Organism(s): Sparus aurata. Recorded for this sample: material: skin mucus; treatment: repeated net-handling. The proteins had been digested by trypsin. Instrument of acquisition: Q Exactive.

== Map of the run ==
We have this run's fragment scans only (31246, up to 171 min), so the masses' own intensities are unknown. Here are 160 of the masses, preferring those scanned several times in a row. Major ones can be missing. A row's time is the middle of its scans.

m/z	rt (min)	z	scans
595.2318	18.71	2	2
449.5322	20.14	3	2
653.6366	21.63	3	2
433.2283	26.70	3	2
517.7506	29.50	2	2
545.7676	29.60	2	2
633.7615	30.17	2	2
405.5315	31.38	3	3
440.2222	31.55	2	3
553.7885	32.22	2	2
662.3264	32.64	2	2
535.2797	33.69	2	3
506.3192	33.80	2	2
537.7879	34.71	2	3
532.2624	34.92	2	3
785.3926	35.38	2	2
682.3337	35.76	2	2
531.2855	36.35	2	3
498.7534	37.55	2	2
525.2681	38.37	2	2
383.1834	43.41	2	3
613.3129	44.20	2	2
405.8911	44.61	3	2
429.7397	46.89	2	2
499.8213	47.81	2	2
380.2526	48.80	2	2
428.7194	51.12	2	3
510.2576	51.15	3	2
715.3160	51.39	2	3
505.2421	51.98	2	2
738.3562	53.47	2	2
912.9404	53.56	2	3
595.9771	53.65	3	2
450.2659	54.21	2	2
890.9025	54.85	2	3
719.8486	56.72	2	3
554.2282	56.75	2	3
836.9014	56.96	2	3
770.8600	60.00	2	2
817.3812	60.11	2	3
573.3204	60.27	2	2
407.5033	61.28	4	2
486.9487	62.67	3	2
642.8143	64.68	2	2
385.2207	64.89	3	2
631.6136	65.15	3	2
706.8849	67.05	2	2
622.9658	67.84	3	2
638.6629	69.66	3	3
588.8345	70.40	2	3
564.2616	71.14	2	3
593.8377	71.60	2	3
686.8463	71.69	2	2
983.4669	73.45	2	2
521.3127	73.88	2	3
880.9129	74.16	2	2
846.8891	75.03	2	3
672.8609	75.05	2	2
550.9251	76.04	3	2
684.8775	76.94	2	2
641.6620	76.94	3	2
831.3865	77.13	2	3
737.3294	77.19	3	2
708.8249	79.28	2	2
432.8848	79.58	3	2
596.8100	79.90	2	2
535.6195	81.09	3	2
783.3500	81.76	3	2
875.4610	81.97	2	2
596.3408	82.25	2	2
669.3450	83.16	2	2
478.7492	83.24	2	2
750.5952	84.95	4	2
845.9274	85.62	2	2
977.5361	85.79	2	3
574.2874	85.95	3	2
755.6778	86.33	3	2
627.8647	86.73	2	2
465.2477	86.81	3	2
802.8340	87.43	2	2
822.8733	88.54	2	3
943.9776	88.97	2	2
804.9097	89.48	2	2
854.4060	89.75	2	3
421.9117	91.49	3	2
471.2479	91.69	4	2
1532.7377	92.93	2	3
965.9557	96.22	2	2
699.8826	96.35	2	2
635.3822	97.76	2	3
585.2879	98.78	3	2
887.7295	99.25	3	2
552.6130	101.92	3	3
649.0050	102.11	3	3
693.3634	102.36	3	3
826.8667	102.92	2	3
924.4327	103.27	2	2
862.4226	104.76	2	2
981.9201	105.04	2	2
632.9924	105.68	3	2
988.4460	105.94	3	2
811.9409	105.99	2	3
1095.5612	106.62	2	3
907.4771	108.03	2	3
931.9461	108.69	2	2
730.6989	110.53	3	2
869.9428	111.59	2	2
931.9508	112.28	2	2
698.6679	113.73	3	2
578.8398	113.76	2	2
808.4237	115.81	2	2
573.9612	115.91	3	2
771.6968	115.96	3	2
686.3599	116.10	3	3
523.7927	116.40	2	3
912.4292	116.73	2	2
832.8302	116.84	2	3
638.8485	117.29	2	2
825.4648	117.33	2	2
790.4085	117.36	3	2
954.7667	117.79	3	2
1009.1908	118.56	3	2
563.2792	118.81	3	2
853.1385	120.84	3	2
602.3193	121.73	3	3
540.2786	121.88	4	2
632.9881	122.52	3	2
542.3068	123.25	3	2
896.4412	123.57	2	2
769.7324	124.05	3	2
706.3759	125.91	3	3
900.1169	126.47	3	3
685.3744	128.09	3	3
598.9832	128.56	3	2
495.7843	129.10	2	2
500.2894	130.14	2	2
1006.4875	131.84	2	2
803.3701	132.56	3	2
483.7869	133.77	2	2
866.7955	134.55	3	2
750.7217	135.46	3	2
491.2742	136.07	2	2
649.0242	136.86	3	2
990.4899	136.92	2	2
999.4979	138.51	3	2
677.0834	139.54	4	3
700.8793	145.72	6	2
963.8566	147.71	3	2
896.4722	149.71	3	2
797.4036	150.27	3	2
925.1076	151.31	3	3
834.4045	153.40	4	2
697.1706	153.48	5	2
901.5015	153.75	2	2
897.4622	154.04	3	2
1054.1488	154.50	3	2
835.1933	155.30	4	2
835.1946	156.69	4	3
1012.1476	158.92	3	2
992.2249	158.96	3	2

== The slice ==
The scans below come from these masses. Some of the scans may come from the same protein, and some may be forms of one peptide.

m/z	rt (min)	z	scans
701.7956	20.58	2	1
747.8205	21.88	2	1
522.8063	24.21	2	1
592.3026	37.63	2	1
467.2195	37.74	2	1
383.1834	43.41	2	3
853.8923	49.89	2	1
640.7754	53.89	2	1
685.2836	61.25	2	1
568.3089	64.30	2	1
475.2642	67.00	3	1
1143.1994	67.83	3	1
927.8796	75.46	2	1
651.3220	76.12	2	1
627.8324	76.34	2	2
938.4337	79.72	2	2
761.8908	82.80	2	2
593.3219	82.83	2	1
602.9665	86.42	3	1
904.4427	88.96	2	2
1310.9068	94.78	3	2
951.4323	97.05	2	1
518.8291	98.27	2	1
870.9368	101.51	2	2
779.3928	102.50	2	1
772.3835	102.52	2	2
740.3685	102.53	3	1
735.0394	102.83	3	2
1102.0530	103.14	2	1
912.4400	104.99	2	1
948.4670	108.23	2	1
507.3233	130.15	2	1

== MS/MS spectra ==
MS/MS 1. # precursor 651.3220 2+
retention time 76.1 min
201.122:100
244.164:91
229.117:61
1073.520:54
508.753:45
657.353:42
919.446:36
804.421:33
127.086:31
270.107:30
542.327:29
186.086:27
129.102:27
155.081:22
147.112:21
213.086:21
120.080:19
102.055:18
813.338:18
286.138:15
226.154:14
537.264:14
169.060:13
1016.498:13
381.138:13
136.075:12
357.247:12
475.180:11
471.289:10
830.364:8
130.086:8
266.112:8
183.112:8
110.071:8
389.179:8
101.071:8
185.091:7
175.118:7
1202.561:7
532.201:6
Explained peaks:
* 147.112 = y1+
* 244.164 = y2+
* 357.247 = y3+
* 471.289 = y4+
* 542.327 = y5+
* 657.353 = y6+
* 804.421 = y7+
* 919.446 = y8+
* 1016.498 = y9+
* 508.753 = y9++
* 1073.520 = y10+
* 537.264 = y10++
* 1202.561 = y11+
* 229.117 = b2+
* 286.138 = b3+
* 129.102 = y1-H2O+
* 130.086 = y1-NH3+
* 226.154 = y2-H2O+
* 813.338 = b8-H2O+
* 201.122 = a2+
* 127.086 = int GP-CO
* 155.081 = int GP
* 185.091 = int PD-CO
* 186.086 = int AN
* 213.086 = int PD
* 270.107 = int GPD
* 475.180 = int PDFD
* 102.055 = Imm-E
* 120.080 = Imm-F
Leading candidate: VEGPDFDANLPK
Est. probability: 99%

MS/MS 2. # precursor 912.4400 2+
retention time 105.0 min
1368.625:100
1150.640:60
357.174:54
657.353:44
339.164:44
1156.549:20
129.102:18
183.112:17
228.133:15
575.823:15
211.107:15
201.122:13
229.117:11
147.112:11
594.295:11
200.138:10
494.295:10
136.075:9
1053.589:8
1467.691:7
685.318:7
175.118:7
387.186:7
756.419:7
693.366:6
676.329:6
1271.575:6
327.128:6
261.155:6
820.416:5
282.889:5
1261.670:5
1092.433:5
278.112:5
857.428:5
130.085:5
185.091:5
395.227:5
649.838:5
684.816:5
Explained peaks:
* 175.118 = y1+
* 594.295 = y4+
* 693.366 = y5+
* 1156.549 = y9+
* 1271.575 = y10+
* 1368.625 = y11+
* 684.816 = y11++
* 1467.691 = y12+
* 229.117 = b2+
* 357.174 = b3+
* 211.107 = b2-H2O+
* 339.164 = b3-H2O+
* 201.122 = a2+
* 200.138 = int VQ-CO
* 228.133 = int VQ
* 327.128 = int PDGG
* 136.075 = Imm-Y
* 685.318 = y11++ isotope
Leading candidate: EVQVPDGGWYVYQQR
Est. probability: 99%

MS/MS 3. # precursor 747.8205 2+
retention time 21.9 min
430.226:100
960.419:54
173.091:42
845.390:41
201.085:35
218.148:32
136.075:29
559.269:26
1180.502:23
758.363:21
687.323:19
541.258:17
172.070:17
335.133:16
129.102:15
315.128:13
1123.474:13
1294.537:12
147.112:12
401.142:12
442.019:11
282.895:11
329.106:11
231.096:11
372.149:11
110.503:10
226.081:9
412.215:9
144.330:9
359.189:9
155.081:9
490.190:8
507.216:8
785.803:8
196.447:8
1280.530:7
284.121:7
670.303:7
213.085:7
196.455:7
Explained peaks:
* 147.112 = y1+
* 218.148 = y2+
* 430.226 = y4+
* 559.269 = y5+
* 687.323 = y6+
* 758.363 = y7+
* 845.390 = y8+
* 960.419 = y9+
* 1123.474 = y10+
* 1180.502 = y11+
* 1294.537 = y12+
* 201.085 = b2+
* 315.128 = b3+
* 372.149 = b4+
* 129.102 = y1-H2O+
* 412.215 = y4-H2O+
* 541.258 = y5-H2O+
* 670.303 = y6-NH3+
* 173.091 = a2+
* 172.070 = int NG
* 213.085 = int PD
* 284.121 = int PDA
* 335.133 = int NGY
* 136.075 = Imm-Y
Leading candidate: AENGYDSAQEPDAK
Est. probability: 99%

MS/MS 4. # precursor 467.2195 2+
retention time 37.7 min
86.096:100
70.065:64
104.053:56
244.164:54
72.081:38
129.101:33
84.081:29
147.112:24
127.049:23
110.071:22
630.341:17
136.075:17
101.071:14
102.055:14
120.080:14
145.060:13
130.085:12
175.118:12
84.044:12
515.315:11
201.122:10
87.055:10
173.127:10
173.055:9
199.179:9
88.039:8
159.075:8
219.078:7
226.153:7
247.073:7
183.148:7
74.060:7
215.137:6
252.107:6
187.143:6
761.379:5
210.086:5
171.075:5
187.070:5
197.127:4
Explained peaks:
* 147.112 = y1+
* 244.164 = y2+
* 515.315 = y5+
* 630.341 = y6+
* 761.379 = y7+
* 173.055 = b2+
* 129.101 = y1-H2O+
* 130.085 = y1-NH3+
* 226.153 = y2-H2O+
* 145.060 = a2+
* 159.075 = int AS
* 173.127 = int SL-CO
* 187.070 = int DA
* 201.122 = int SL
* 219.078 = int DM-CO
* 247.073 = int DM
* 70.065 = Imm-P
* 84.081 = Imm-K-NH3
* 86.096 = Imm-L/I
* 88.039 = Imm-D
* 104.053 = Imm-M
Leading candidate: GDMDASLPK
Est. probability: 99%

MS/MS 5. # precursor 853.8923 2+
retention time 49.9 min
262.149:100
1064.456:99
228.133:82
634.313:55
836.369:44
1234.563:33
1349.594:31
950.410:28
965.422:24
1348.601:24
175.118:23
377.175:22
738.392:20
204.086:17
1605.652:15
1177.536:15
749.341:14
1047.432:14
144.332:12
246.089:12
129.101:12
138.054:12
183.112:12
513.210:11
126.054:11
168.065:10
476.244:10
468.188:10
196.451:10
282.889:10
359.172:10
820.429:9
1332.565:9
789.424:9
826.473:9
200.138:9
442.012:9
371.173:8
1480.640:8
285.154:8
Explained peaks: none made
Leading candidate: none found

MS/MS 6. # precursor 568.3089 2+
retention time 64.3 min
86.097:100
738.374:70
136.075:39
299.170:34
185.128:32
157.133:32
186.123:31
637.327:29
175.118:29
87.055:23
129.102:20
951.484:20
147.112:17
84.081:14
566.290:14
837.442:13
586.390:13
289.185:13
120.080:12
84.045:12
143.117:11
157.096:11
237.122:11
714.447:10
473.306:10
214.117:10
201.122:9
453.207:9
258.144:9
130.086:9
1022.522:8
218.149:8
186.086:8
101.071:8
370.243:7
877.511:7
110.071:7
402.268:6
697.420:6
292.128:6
Explained peaks:
* 175.118 = y1+
* 453.207 = y3+
* 566.290 = y4+
* 637.327 = y5+
* 738.374 = y6+
* 837.442 = y7+
* 951.484 = y8+
* 1022.522 = y9+
* 185.128 = b2+
* 299.170 = b3+
* 157.133 = a2+
* 186.086 = int AN
* 186.123 = int NV-CO
* 201.122 = int VT
* 214.117 = int NV
* 86.097 = Imm-L/I
* 87.055 = Imm-N
* 136.075 = Imm-Y
Leading candidate: LANVTAIYDR
Est. probability: 99%
Probable co-eluting peptide: VGTYQLAIAAK, charge 2, m/z 567.83; its peaks: y1+ 147.112, b2+ 157.096, y2+ 218.149, b3+ 258.144, y3+ 289.185, y4+ 402.268, y5+ 473.306, y6+ 586.390, y7+ 714.447, y8+ 877.511

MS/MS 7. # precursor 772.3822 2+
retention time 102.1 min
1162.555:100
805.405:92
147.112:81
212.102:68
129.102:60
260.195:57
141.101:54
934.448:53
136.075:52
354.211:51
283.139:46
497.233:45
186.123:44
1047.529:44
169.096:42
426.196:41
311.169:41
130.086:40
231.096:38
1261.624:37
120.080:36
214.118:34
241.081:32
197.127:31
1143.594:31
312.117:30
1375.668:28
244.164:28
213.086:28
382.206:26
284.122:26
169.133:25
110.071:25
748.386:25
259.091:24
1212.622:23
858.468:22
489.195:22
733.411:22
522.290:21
Explained peaks:
* 147.112 = y1+
* 260.195 = y2+
* 522.290 = y4+
* 748.386 = y6+
* 805.405 = y7+
* 934.448 = y8+
* 1047.529 = y9+
* 1162.555 = y10+
* 1261.624 = y11+
* 1375.668 = y12+
* 169.096 = b2+
* 283.139 = b3+
* 382.206 = b4+
* 497.233 = b5+
* 129.102 = y1-H2O+
* 130.086 = y1-NH3+
* 141.101 = a2+
* 354.211 = a4+
* 186.123 = int NV-CO
* 212.102 = int PN
* 214.118 = int NV
* 284.122 = int EGP
* 311.169 = int PNV
* 426.196 = int PNVD
* 489.195 = int PEFD
* 120.080 = Imm-F
Leading candidate: APNVDIEGPEFDIK
Est. probability: 99%

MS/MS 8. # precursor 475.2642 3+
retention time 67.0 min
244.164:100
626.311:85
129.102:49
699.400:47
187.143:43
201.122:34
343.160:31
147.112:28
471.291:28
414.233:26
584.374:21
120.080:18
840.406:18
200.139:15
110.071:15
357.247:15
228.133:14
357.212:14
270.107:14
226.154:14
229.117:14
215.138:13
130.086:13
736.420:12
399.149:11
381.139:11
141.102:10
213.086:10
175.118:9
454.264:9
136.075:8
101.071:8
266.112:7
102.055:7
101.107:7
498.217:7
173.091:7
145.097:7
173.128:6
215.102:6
Explained peaks:
* 147.112 = y1+
* 244.164 = y2+
* 357.247 = y3+
* 471.291 = y4+
* 584.374 = y5+
* 699.400 = y6+
* 357.212 = b3+
* 414.233 = b4+
* 626.311 = b6+
* 840.406 = b8+
* 129.102 = y1-H2O+
* 130.086 = y1-NH3+
* 226.154 = y2-H2O+
* 454.264 = y4-NH3+
* 101.107 = a1+
* 200.139 = int IN-CO
* 201.122 = int VE-CO
* 213.086 = int PD
* 215.102 = int DV
* 228.133 = int IN
* 229.117 = int VE
* 270.107 = int GPD
* 343.160 = int DIN
* 399.149 = int EGPD
* 102.055 = Imm-E
Leading candidate: KVEGPDVDINLPK
Est. probability: 99%

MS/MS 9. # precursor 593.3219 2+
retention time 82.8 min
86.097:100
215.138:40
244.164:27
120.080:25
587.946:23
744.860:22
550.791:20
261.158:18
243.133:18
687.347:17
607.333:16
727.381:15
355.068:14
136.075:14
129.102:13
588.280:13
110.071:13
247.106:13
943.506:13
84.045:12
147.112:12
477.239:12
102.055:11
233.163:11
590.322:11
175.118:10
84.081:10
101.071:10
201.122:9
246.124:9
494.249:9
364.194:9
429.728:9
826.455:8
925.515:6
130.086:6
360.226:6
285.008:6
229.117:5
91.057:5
Explained peaks:
* 147.112 = y1+
* 244.164 = y2+
* 943.506 = y9+
* 243.133 = b2+
* 129.102 = y1-H2O+
* 130.086 = y1-NH3+
* 925.515 = y9-H2O+
* 215.138 = a2+
* 84.045 = Imm-E-H2O
* 84.081 = Imm-K-NH3
* 86.097 = Imm-L/I
* 102.055 = Imm-E
Leading candidate: LEGDLDLSVPK
Est. probability: 90%
Probable co-eluting peptide: FLVVHLGGTSR, charge 2, m/z 593.34; its peaks: y1+ 175.118, b2+ 261.158, b3+ 360.226, y5+ 477.239, y6+ 590.322, y7+ 727.381, y8+ 826.455

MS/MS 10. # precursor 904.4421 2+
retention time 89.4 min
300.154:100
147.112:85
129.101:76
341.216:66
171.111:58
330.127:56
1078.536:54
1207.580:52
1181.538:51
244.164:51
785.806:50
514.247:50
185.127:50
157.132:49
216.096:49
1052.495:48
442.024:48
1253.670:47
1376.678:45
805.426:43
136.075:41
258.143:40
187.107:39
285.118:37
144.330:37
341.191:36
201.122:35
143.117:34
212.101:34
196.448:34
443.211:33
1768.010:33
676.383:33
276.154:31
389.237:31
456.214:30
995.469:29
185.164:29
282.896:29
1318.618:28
Explained peaks:
* 147.112 = y1+
* 341.191 = y3+
* 456.214 = y4+
* 995.469 = y9+
* 1052.495 = y10+
* 1181.538 = y11+
* 185.127 = b2+
* 300.154 = b3+
* 514.247 = b5+
* 129.101 = y1-H2O+
* 157.132 = a2+
* 330.127 = int DVD
* 443.211 = int IDVD
Leading candidate: AIDVDIEGPDVDIDGHK
Est. probability: 85%
Other possibilities: other (prob. 15%)

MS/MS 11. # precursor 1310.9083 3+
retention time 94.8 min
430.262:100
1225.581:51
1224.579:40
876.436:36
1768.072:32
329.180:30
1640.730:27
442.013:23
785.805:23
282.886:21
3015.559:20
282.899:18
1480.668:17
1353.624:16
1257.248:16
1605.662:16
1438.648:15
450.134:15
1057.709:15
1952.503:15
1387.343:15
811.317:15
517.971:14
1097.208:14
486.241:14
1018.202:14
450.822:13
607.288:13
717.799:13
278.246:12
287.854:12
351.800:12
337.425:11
Explained peaks:
* 430.262 = y4+
* 876.436 = y9+
* 1224.579 = y12+
* 1353.624 = y13+
* 1640.730 = y16+
* 329.180 = b3+
* 607.288 = b5+
* 1225.581 = y12+ isotope
Leading candidate: LTNMFMGKPEDGSAGESYQNMDATEGYQGSSSQPVSK as its M+2 isotope
Est. probability: 55%
Other possibilities: other (prob. 45%)

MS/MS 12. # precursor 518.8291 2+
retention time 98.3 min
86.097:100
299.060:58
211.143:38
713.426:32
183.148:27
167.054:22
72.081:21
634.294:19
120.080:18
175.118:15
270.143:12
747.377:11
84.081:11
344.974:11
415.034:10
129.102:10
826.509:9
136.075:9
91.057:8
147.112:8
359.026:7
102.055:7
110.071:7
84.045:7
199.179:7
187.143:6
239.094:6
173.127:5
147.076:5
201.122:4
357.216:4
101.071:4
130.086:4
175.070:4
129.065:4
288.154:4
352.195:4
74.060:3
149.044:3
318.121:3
Explained peaks:
* 175.118 = y1+
* 713.426 = y6+
* 357.216 = y6++
* 826.509 = y7+
* 211.143 = b2+
* 183.148 = a2+
* 84.045 = Imm-Q-NH3
* 86.097 = Imm-L/I
* 101.071 = Imm-Q
Leading candidate: PLLPSQLIR
Est. probability: 35%
Other possibilities: other (prob. 65%)

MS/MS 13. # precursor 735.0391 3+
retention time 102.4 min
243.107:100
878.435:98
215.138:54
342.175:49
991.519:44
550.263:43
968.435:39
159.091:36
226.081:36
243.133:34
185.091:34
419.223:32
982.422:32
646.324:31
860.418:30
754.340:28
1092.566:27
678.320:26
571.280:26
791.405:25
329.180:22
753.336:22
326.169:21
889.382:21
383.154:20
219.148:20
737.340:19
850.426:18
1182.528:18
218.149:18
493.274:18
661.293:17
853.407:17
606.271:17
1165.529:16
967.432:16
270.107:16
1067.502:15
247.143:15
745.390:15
Explained peaks:
* 419.223 = y4+
* 550.263 = y5+
* 678.320 = y6+
* 791.405 = y7+
* 878.435 = y8+
* 991.519 = y9+
* 1092.566 = y10+
* 243.107 = b2+
* 342.175 = b3+
* 571.280 = b5+
* 661.293 = y6-NH3+
* 860.418 = y8-H2O+
* 226.081 = b2-NH3+
* 215.138 = int TI
* 326.169 = int PLD
* 329.180 = int VQT
Leading candidate: NQVQTPLDNTTISLQMGTNK
Est. probability: 99%
Probable co-eluting peptide: IEWMESHQDAELEDFQAK, charge 3, m/z 736.00; its peaks: y2+ 218.149, b2+ 243.133, y4+ 493.274, y6+ 737.340, y7+ 850.426, y10+ 1165.529

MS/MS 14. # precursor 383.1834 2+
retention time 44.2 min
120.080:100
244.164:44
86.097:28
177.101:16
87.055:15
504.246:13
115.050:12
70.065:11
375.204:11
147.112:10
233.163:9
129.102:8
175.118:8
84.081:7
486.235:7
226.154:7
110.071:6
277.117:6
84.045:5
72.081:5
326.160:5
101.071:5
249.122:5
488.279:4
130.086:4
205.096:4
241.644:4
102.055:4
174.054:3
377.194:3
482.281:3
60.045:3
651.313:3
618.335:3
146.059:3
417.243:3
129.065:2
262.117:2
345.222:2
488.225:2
Explained peaks:
* 147.112 = y1+
* 244.164 = y2+
* 375.204 = y3+
* 504.246 = y4+
* 651.313 = y5+
* 326.160 = y5++
* 115.050 = b2+
* 262.117 = b3+
* 129.102 = y1-H2O+
* 130.086 = y1-NH3+
* 226.154 = y2-H2O+
* 486.235 = y4-H2O+
* 87.055 = a2+
* 177.101 = int GF-CO
* 205.096 = int GF
* 249.122 = int FE-CO
* 277.117 = int FE
* 70.065 = Imm-P
* 84.045 = Imm-E-H2O
* 84.081 = Imm-K-NH3
* 102.055 = Imm-E
* 120.080 = Imm-F
Leading candidate: GGFEMPK
Est. probability: 99%

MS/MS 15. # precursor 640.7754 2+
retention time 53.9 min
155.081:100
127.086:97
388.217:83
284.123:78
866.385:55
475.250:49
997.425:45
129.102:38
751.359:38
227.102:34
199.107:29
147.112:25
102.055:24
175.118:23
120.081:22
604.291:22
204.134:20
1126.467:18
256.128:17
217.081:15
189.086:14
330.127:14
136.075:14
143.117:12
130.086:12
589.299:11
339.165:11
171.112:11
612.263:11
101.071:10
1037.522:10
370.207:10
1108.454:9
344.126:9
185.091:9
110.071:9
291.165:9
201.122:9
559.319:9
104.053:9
Explained peaks:
* 147.112 = y1+
* 204.134 = y2+
* 291.165 = y3+
* 388.217 = y4+
* 475.250 = y5+
* 604.291 = y6+
* 751.359 = y7+
* 866.385 = y8+
* 997.425 = y9+
* 1126.467 = y10+
* 612.263 = y11++
* 155.081 = b2+
* 284.123 = b3+
* 129.102 = y1-H2O+
* 130.086 = y1-NH3+
* 370.207 = y4-H2O+
* 1108.454 = y10-H2O+
* 127.086 = a2+
* 256.128 = a3+
* 185.091 = int SP
* 189.086 = int ES-CO
* 199.107 = int PE-CO
* 217.081 = int ES
* 227.102 = int PE
* 102.055 = Imm-E
* 104.053 = Imm-M
* 120.081 = Imm-F
Leading candidate: GPEMDFESPSGK
Est. probability: 99%

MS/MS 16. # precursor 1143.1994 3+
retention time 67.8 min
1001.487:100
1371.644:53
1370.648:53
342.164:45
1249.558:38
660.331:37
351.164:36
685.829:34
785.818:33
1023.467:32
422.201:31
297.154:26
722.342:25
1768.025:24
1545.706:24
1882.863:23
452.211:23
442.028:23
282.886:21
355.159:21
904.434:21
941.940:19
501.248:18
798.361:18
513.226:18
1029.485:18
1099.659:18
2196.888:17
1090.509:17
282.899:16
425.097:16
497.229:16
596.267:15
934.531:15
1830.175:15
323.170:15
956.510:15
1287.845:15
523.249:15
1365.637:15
Explained peaks:
* 342.164 = y3+
* 904.434 = y8+
* 1001.487 = y9+
* 501.248 = y9++
* 1370.648 = y13+
* 685.829 = y13++
* 1882.863 = y18+
* 941.940 = y18++
* 798.361 = b9+
* 1023.467 = b11+
* 1249.558 = b13+
* 1545.706 = b16+
* 351.164 = b4-H2O+
* 422.201 = b5-H2O+
* 596.267 = b7-H2O+
* 297.154 = int PQA
* 323.170 = int PQP
* 355.159 = int QPE
* 452.211 = int PQPE
* 513.226 = int PEQAS
* 523.249 = int PEPQA
* 660.331 = int PPSSYK
* 1371.644 = y13+ isotope
Leading candidate: EPAAASSPSPQPEPQAPEQASPGTNPPSSYKPEP
Est. probability: 60%
Other possibilities: other (prob. 40%)

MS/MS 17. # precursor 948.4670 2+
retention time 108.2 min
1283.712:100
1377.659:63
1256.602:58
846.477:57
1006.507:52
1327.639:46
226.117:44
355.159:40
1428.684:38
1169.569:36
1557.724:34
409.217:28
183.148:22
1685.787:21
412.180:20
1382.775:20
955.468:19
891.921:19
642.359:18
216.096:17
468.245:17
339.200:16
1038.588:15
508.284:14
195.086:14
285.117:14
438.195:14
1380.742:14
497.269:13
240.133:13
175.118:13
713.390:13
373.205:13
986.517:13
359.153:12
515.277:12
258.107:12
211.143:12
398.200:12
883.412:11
Explained peaks:
* 175.118 = y1+
* 409.217 = y3+
* 508.284 = y4+
* 846.477 = y7+
* 1006.507 = y8+
* 1169.569 = y9+
* 1256.602 = y10+
* 1327.639 = y11+
* 1428.684 = y12+
* 1557.724 = y13+
* 1685.787 = y14+
* 891.921 = y15++
* 211.143 = b2+
* 339.200 = b3+
* 468.245 = b4+
* 883.412 = y15-NH3++
* 183.148 = a2+
* 226.117 = int PQ
* 258.107 = int QE
* 355.159 = int PQE
* 359.153 = int QET
Leading candidate: LPQETASYC[Carbamidomethyl]PLQVSFR
Est. probability: 99%

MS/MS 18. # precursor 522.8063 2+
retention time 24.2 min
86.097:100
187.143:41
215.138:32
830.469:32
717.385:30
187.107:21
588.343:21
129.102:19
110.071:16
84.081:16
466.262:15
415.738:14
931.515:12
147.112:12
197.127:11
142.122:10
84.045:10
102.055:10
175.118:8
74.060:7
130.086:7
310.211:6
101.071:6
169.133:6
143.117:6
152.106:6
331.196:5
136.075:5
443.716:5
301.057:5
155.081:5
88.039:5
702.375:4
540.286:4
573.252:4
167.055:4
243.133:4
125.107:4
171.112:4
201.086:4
Explained peaks:
* 147.112 = y1+
* 331.196 = y3+
* 588.343 = y5+
* 717.385 = y6+
* 830.469 = y7+
* 415.738 = y7++
* 931.515 = y8+
* 466.262 = y8++
* 215.138 = b2+
* 129.102 = y1-H2O+
* 130.086 = y1-NH3+
* 197.127 = b2-H2O+
* 310.211 = b3-H2O+
* 187.143 = a2+
* 243.133 = int LE
* 74.060 = Imm-T
* 84.045 = Imm-E-H2O
* 84.081 = Imm-K-NH3
* 86.097 = Imm-L/I
* 102.055 = Imm-E
Leading candidate: LTLETRPSK
Est. probability: 99%

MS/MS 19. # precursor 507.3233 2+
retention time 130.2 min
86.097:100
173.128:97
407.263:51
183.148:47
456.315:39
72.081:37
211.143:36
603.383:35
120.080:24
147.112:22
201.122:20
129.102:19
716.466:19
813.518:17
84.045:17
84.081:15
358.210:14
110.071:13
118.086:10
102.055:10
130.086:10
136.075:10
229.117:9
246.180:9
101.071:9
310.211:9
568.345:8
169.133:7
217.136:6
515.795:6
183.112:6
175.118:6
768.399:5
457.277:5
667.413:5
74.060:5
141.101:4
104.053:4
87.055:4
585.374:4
Explained peaks:
* 147.112 = y1+
* 246.180 = y2+
* 456.315 = y4+
* 603.383 = y5+
* 716.466 = y6+
* 813.518 = y7+
* 407.263 = y7++
* 201.122 = b2+
* 129.102 = y1-H2O+
* 130.086 = y1-NH3+
* 183.112 = b2-H2O+
* 173.128 = a2+
* 183.148 = int LP-CO
* 211.143 = int LP
* 310.211 = int PLV
* 358.210 = int PLF
* 457.277 = int FPLV
* 568.345 = int PLFPL
* 667.413 = int PLFPLV
* 72.081 = Imm-V
* 84.081 = Imm-K-NH3
* 86.097 = Imm-L/I
* 120.080 = Imm-F
Leading candidate: SLPLFPLVK
Est. probability: 99%

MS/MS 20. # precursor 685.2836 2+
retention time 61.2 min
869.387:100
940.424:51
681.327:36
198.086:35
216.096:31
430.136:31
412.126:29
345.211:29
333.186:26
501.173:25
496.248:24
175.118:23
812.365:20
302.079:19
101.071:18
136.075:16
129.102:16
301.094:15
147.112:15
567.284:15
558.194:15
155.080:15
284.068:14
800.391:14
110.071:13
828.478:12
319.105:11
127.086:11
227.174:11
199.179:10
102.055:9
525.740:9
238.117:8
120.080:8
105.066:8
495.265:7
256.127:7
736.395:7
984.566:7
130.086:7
Explained peaks:
* 175.118 = y1+
* 333.186 = y3+
* 496.248 = y4+
* 567.284 = y5+
* 681.327 = y6+
* 812.365 = y7+
* 869.387 = y8+
* 940.424 = y9+
* 319.105 = b3+
* 430.136 = b4+
* 501.173 = b5+
* 558.194 = b6+
* 301.094 = b3-H2O+
* 412.126 = b4-H2O+
* 136.075 = Imm-Y
Leading candidate: C[Carbamidomethyl]ASQ[Ammonia-loss]AGMNAYGTR
Est. probability: 75%
Other possibilities: other (prob. 25%)

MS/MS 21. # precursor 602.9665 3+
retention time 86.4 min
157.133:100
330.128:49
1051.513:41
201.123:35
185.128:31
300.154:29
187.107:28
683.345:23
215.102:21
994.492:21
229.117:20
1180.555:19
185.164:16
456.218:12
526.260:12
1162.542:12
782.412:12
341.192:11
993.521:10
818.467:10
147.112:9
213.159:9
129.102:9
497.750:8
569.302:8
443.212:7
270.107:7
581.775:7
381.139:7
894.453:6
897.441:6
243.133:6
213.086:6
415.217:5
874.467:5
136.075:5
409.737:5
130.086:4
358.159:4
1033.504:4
Explained peaks:
* 147.112 = y1+
* 341.192 = y3+
* 456.218 = y4+
* 569.302 = y5+
* 683.345 = y6+
* 782.412 = y7+
* 897.441 = y8+
* 994.492 = y9+
* 497.750 = y9++
* 1051.513 = y10+
* 526.260 = y10++
* 1180.555 = y11+
* 185.128 = b2+
* 300.154 = b3+
* 129.102 = y1-H2O+
* 130.086 = y1-NH3+
* 1033.504 = y10-H2O+
* 1162.542 = y11-H2O+
* 581.775 = y11-H2O++
* 157.133 = a2+
* 187.107 = int DV-CO
* 201.123 = int ID-CO
* 213.086 = int PD
* 215.102 = int DV
* 229.117 = int ID
* 243.133 = int IE
* 270.107 = int GPD
* 330.128 = int DVD
* 358.159 = int DIE
* 443.212 = int IDVD
Leading candidate: AIDVDIEGPDVNIDGHK
Est. probability: 99%

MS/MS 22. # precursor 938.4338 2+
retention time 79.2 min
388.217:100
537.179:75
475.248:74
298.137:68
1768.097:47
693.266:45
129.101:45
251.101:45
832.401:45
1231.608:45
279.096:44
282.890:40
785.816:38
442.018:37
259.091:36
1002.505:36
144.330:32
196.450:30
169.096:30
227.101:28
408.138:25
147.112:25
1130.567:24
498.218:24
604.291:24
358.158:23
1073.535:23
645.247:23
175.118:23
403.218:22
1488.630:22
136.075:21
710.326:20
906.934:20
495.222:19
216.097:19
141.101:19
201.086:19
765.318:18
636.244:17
Explained peaks:
* 147.112 = y1+
* 388.217 = y4+
* 475.248 = y5+
* 604.291 = y6+
* 832.401 = y8+
* 1002.505 = y10+
* 1073.535 = y11+
* 1130.567 = y12+
* 1231.608 = y13+
* 169.096 = b2+
* 298.137 = b3+
* 498.218 = b5+
* 645.247 = b6+
* 1488.630 = b15+
* 129.101 = y1-H2O+
* 141.101 = a2+
* 201.086 = int EA
* 227.101 = int PE
* 358.158 = int DIE
Leading candidate: APEAEM[Oxidation]TGAGIDIESPSGK
Est. probability: 99%

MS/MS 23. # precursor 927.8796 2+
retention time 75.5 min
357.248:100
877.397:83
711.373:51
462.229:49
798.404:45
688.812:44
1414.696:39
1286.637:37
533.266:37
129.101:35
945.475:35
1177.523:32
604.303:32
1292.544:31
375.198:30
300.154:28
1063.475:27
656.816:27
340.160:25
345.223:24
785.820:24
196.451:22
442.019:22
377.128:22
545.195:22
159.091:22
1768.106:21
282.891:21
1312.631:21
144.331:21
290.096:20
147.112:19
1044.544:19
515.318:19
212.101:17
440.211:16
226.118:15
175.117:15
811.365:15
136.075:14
Explained peaks:
* 147.112 = y1+
* 375.198 = y3+
* 462.229 = y4+
* 533.266 = y5+
* 604.303 = y6+
* 877.397 = y9+
* 1063.475 = y10+
* 1177.523 = y11+
* 1292.544 = y12+
* 290.096 = b3+
* 377.128 = b4+
* 129.101 = y1-H2O+
* 545.195 = b5-H2O+
* 159.091 = Imm-W
Leading candidate: SSDSWDNWGSEAASNNK
Est. probability: 99%

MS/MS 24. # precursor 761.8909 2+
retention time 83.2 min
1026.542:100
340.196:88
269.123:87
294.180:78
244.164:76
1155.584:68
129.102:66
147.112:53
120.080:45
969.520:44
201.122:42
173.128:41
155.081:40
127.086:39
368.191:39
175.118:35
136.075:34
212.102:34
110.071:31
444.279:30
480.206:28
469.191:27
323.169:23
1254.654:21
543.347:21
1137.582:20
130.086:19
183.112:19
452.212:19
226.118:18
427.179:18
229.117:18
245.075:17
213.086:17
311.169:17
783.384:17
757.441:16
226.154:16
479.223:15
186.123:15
Explained peaks:
* 147.112 = y1+
* 244.164 = y2+
* 444.279 = y4+
* 543.347 = y5+
* 757.441 = y7+
* 969.520 = y9+
* 1026.542 = y10+
* 1155.584 = y11+
* 1254.654 = y12+
* 155.081 = b2+
* 269.123 = b3+
* 368.191 = b4+
* 129.102 = y1-H2O+
* 130.086 = y1-NH3+
* 226.154 = y2-H2O+
* 1137.582 = y11-H2O+
* 479.223 = b5-H2O+
* 480.206 = b5-NH3+
* 127.086 = a2+
* 340.196 = a4+
* 173.128 = int SL-CO
* 183.112 = int SL-H2O
* 201.122 = int SL
* 212.102 = int PN
* 213.086 = int PD
* 229.117 = int VE
* 311.169 = int PNV
* 427.179 = int PDVD
Leading candidate: GPNVEGPDVDVSLPK
Est. probability: 99%

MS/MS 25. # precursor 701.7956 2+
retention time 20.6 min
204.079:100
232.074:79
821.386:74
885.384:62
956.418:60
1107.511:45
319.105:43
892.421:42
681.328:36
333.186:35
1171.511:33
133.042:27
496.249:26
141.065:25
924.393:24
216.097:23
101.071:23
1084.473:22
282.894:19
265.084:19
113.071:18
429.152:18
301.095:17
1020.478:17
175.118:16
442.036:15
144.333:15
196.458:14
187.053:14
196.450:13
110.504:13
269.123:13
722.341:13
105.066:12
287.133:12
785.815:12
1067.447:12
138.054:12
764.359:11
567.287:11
Explained peaks:
* 175.118 = y1+
* 333.186 = y3+
* 496.249 = y4+
* 567.287 = y5+
* 681.328 = y6+
* 885.384 = y8+
* 956.418 = y9+
* 1084.473 = y10+
* 1171.511 = y11+
* 232.074 = b2+
* 319.105 = b3+
* 764.359 = y7-CH4SO+
* 821.386 = y8-CH4SO+
* 892.421 = y9-CH4SO+
* 1020.478 = y10-CH4SO+
* 1067.447 = y10-NH3+
* 1107.511 = y11-CH4SO+
* 301.095 = b3-H2O+
* 429.152 = b4-H2O+
* 133.042 = a1+
* 204.079 = a2+
* 216.097 = int SQ
* 269.123 = int ASQ-H2O
* 287.133 = int ASQ
* 101.071 = Imm-Q
Leading candidate: C[Carbamidomethyl]ASQAGM[Oxidation]NAYGTR
Est. probability: 99%

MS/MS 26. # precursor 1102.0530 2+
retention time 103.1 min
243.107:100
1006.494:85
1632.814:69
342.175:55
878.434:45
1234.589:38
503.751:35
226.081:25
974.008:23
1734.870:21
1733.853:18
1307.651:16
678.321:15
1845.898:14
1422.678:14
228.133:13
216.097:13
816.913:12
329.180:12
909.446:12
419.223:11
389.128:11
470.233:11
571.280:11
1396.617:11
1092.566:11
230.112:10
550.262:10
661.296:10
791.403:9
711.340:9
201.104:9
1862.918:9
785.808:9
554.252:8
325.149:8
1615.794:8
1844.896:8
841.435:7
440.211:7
The same neutral mass as scan 13, in a different charge state. Recurring here: that scan's b3+, b5+, y4+, y5+, y6+, y7+, y8+ and y10+.
Explained peaks:
* 419.223 = y4+
* 550.262 = y5+
* 678.321 = y6+
* 791.403 = y7+
* 878.434 = y8+
* 1092.566 = y10+
* 1307.651 = y12+
* 1422.678 = y13+
* 1632.814 = y15+
* 816.913 = y15++
* 1733.853 = y16+
* 243.107 = b2+
* 342.175 = b3+
* 470.233 = b4+
* 571.280 = b5+
* 661.296 = y6-NH3+
* 1615.794 = y15-NH3+
* 1844.896 = y17-NH3+
* 226.081 = b2-NH3+
* 325.149 = b3-NH3+
* 554.252 = b5-NH3+
* 216.097 = int NT
* 228.133 = int QV
* 230.112 = int QT
* 329.180 = int VQT
* 440.211 = int PLDN
* 1734.870 = y16+ isotope
* 1845.898 = y17-NH3+ isotope
Leading candidate: NQVQTPLDNTTISLQMGTNK
Est. probability: 99%

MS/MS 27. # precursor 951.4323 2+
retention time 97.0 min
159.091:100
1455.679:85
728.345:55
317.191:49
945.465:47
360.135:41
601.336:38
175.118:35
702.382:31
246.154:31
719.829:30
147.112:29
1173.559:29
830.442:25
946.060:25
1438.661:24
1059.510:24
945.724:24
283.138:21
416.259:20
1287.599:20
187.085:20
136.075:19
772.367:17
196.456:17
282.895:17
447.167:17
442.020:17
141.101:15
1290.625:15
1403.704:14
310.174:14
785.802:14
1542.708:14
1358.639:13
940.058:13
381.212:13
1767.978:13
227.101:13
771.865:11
Explained peaks:
* 175.118 = y1+
* 246.154 = y2+
* 317.191 = y3+
* 416.259 = y4+
* 601.336 = y6+
* 702.382 = y7+
* 830.442 = y8+
* 945.465 = y9+
* 1059.510 = y10+
* 1173.559 = y11+
* 1287.599 = y12+
* 1358.639 = y13+
* 1455.679 = y14+
* 728.345 = y14++
* 1542.708 = y15+
* 771.865 = y15++
* 360.135 = b2+
* 447.167 = b3+
* 1438.661 = y14-NH3+
* 719.829 = y14-NH3++
* 283.138 = int PAN
* 159.091 = Imm-W
* 772.367 = y15++ isotope
Leading candidate: [Acetyl]-MWSPANNNDQTGQVAAR
Est. probability: 99%

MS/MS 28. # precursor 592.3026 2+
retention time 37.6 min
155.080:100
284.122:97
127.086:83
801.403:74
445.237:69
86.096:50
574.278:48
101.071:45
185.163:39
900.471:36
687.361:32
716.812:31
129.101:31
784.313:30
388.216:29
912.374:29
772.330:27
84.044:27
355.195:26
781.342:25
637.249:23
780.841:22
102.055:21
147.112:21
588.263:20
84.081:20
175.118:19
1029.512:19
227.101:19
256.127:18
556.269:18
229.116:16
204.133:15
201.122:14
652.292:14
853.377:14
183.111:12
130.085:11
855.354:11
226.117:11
Explained peaks:
* 147.112 = y1+
* 204.133 = y2+
* 388.216 = y4+
* 445.237 = y5+
* 574.278 = y6+
* 687.361 = y7+
* 801.403 = y8+
* 900.471 = y9+
* 1029.512 = y10+
* 155.080 = b2+
* 284.122 = b3+
* 129.101 = y1-H2O+
* 130.085 = y1-NH3+
* 556.269 = y6-H2O+
* 127.086 = a2+
* 256.127 = a3+
* 201.122 = int EV-CO
* 227.101 = int PE
* 229.116 = int EV
* 84.044 = Imm-E-H2O
* 84.081 = Imm-K-NH3
* 86.096 = Imm-L/I
* 102.055 = Imm-E
Leading candidate: GPEVNIEGPSGK
Est. probability: 99%

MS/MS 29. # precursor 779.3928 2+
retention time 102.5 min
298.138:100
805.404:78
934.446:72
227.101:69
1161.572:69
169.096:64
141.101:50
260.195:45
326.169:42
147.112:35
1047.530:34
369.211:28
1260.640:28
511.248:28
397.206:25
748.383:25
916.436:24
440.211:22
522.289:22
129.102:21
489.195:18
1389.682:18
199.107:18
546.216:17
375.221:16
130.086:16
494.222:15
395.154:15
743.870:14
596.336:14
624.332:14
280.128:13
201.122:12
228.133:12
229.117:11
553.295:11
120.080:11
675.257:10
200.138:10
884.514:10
Explained peaks:
* 147.112 = y1+
* 260.195 = y2+
* 375.221 = y3+
* 522.289 = y4+
* 748.383 = y6+
* 805.404 = y7+
* 934.446 = y8+
* 1047.530 = y9+
* 1161.572 = y10+
* 1260.640 = y11+
* 1389.682 = y12+
* 743.870 = y13++
* 169.096 = b2+
* 298.138 = b3+
* 397.206 = b4+
* 511.248 = b5+
* 624.332 = b6+
* 129.102 = y1-H2O+
* 130.086 = y1-NH3+
* 916.436 = y8-H2O+
* 280.128 = b3-H2O+
* 494.222 = b5-NH3+
* 141.101 = a2+
* 369.211 = a4+
* 596.336 = a6+
* 199.107 = int PE-CO
* 200.138 = int NI-CO
* 201.122 = int EV-CO
* 227.101 = int PE
* 228.133 = int NI
* 229.117 = int EV
* 326.169 = int PEV
* 440.211 = int PEVN
* 489.195 = int PEFD
* 553.295 = int PEVNI
* 120.080 = Imm-F
Leading candidate: APEVNIEGPEFDIK
Est. probability: 99%

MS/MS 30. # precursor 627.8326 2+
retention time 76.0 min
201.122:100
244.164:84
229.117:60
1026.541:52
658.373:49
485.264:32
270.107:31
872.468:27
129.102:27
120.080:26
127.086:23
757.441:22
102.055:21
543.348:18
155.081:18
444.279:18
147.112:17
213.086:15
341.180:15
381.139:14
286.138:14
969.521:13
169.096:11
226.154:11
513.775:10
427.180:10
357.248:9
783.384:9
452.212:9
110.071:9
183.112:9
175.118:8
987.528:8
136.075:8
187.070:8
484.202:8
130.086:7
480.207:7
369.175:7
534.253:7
Against scan 24, this peptide measures about 268.12 Da lighter. The peaks in common include scan 24's y1+, y2+, y4+, y5+, y7+, y9+ and y10+.
Explained peaks:
* 147.112 = y1+
* 244.164 = y2+
* 357.248 = y3+
* 444.279 = y4+
* 543.348 = y5+
* 658.373 = y6+
* 757.441 = y7+
* 872.468 = y8+
* 969.521 = y9+
* 485.264 = y9++
* 1026.541 = y10+
* 513.775 = y10++
* 229.117 = b2+
* 286.138 = b3+
* 129.102 = y1-H2O+
* 130.086 = y1-NH3+
* 226.154 = y2-H2O+
* 480.207 = b5-H2O+
* 201.122 = a2+
* 127.086 = int GP-CO
* 155.081 = int GP
* 187.070 = int EG
* 213.086 = int PD
* 270.107 = int GPD
* 369.175 = int GPDV
* 427.180 = int PDVD
* 102.055 = Imm-E
Leading candidate: VEGPDVDVSLPK
Est. probability: 99%

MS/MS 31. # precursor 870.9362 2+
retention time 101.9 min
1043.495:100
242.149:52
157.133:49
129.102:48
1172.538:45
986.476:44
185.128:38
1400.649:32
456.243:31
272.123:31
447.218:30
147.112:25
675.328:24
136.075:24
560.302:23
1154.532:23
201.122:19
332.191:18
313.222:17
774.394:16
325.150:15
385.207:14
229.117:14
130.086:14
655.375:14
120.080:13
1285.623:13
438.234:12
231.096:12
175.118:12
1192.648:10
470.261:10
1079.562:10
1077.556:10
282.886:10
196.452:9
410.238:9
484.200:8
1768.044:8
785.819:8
Explained peaks:
* 147.112 = y1+
* 332.191 = y3+
* 447.218 = y4+
* 560.302 = y5+
* 675.328 = y6+
* 774.394 = y7+
* 986.476 = y9+
* 1043.495 = y10+
* 1172.538 = y11+
* 1285.623 = y12+
* 1400.649 = y13+
* 185.128 = b2+
* 242.149 = b3+
* 456.243 = b5+
* 129.102 = y1-H2O+
* 130.086 = y1-NH3+
* 1154.532 = y11-H2O+
* 438.234 = b5-H2O+
* 157.133 = a2+
* 201.122 = int DI-CO
* 229.117 = int DI
* 272.123 = int GVD
* 385.207 = int IGVD
Leading candidate: AIGVDIEGPDVDIDGQK
Est. probability: 99%

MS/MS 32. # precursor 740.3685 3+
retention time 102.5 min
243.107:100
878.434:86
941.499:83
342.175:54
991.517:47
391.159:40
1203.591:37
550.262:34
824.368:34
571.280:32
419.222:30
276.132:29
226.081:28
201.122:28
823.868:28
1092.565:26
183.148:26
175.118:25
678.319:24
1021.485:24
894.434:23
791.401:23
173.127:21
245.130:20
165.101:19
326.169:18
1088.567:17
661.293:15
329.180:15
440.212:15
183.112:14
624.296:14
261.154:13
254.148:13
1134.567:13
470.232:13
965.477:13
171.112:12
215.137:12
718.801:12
Against scan 13, this peptide measures about 15.99 Da heavier. The peaks in common include that scan's b5+, y4+, y5+, y6+, y7+, y8+, y9+ and y10+.
Explained peaks:
* 261.154 = y2+
* 419.222 = y4+
* 550.262 = y5+
* 678.319 = y6+
* 791.401 = y7+
* 878.434 = y8+
* 991.517 = y9+
* 1092.565 = y10+
* 243.107 = b2+
* 342.175 = b3+
* 470.232 = b4+
* 571.280 = b5+
* 661.293 = y6-NH3+
* 226.081 = b2-NH3+
* 173.127 = int IS-CO
* 183.112 = int IS-H2O
* 201.122 = int IS
* 215.137 = int TI
* 329.180 = int VQT
Leading candidate: NQVQTP[Oxidation]LDNTTISLQMGTNK
Est. probability: 99%

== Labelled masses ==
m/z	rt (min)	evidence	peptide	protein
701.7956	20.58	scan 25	C[Carbamidomethyl]ASQAGM[Oxidation]NAYGTR	cnn2
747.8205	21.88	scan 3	AENGYDSAQEPDAK	PRPF39
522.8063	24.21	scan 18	LTLETRPSK	IDE
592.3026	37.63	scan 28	GPEVNIEGPSGK	AHNAK
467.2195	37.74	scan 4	GDMDASLPK	AHNAK
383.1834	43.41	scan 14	GGFEMPK	AHNAK
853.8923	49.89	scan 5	unknown	-
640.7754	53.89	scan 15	GPEMDFESPSGK	AHNAK
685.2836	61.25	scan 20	C[Carbamidomethyl]ASQ[Ammonia-loss]AGMNAYGTR (uncertain)	cnn2, if the peptide is right
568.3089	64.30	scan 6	LANVTAIYDR	PRPF39
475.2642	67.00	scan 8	KVEGPDVDINLPK	AHNAK
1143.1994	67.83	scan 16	EPAAASSPSPQPEPQAPEQASPGTNPPSSYKPEP (uncertain)	CLPP, if the peptide is right
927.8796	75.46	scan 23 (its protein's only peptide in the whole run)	SSDSWDNWGSEAASNNK	ARFGAP1 (rests on one peptide)
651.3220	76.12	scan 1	VEGPDFDANLPK	AHNAK
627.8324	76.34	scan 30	VEGPDVDVSLPK	AHNAK
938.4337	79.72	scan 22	APEAEM[Oxidation]TGAGIDIESPSGK	AHNAK
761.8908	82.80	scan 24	GPNVEGPDVDVSLPK	AHNAK
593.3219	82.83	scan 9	LEGDLDLSVPK	AHNAK
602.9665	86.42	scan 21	AIDVDIEGPDVNIDGHK	AHNAK
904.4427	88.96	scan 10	AIDVDIEGPDVDIDGHK	AHNAK
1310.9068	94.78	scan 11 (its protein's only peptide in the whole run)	LTNMFMGKPEDGSAGESYQNMDATEGYQGSSSQPVSK as its M+2 isotope (uncertain)	ARFGAP1, if the peptide is right (rests on one peptide)
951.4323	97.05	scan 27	[Acetyl]-MWSPANNNDQTGQVAAR	LPP
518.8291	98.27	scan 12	PLLPSQLIR (only a guess)	IDE, if the peptide is right
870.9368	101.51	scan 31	AIGVDIEGPDVDIDGQK	AHNAK
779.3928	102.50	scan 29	APEVNIEGPEFDIK	AHNAK
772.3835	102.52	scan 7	APNVDIEGPEFDIK	AHNAK
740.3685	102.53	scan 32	NQVQTP[Oxidation]LDNTTISLQMGTNK	cnn2
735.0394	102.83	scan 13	NQVQTPLDNTTISLQMGTNK	cnn2
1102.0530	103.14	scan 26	NQVQTPLDNTTISLQMGTNK	cnn2
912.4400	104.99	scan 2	EVQVPDGGWYVYQQR	IDE
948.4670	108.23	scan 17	LPQETASYC[Carbamidomethyl]PLQVSFR	myo9b
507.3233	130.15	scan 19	SLPLFPLVK	IDE

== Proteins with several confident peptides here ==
- Scans 1, 4, 7, 8, 9, 10, 14, 15, 21, 22, 24, 28, 29, 30 and 31: 15 peptides of AHNAK nucleoprotein (AHNAK, A0A671VWS5). These scans cover residues 1184-1192, 1199-1215, 1545-1556, 1603-1619, 1960-1976, 2096-2102, 2674-2687, 2793-2806, 3233-3244, 4015-4026, 5177-5191, 5198-5216, 5301-5313, 5530-5541 and 5888-5898 of its 6582 residues.
- Scans 2, 18 and 19: 3 peptides of Insulin-degrading enzyme (IDE, A0A671UB15). These scans cover residues 221-229, 766-780 and 999-1007 of its 1017 residues. Scan 12 may belong here too.
- Scans 3 and 6: 2 peptides of Pre-mRNA-processing factor 39 (PRPF39, A0A671YNW2). These scans cover residues 331-340 and 722-735 of its 795 residues.
- Scans 13, 25, 26 and 32: 2 peptides of Calponin (cnn2, A0A671UK19). These scans cover residues 172-184 and 192-211 of its 316 residues. Scan 20 may belong here too.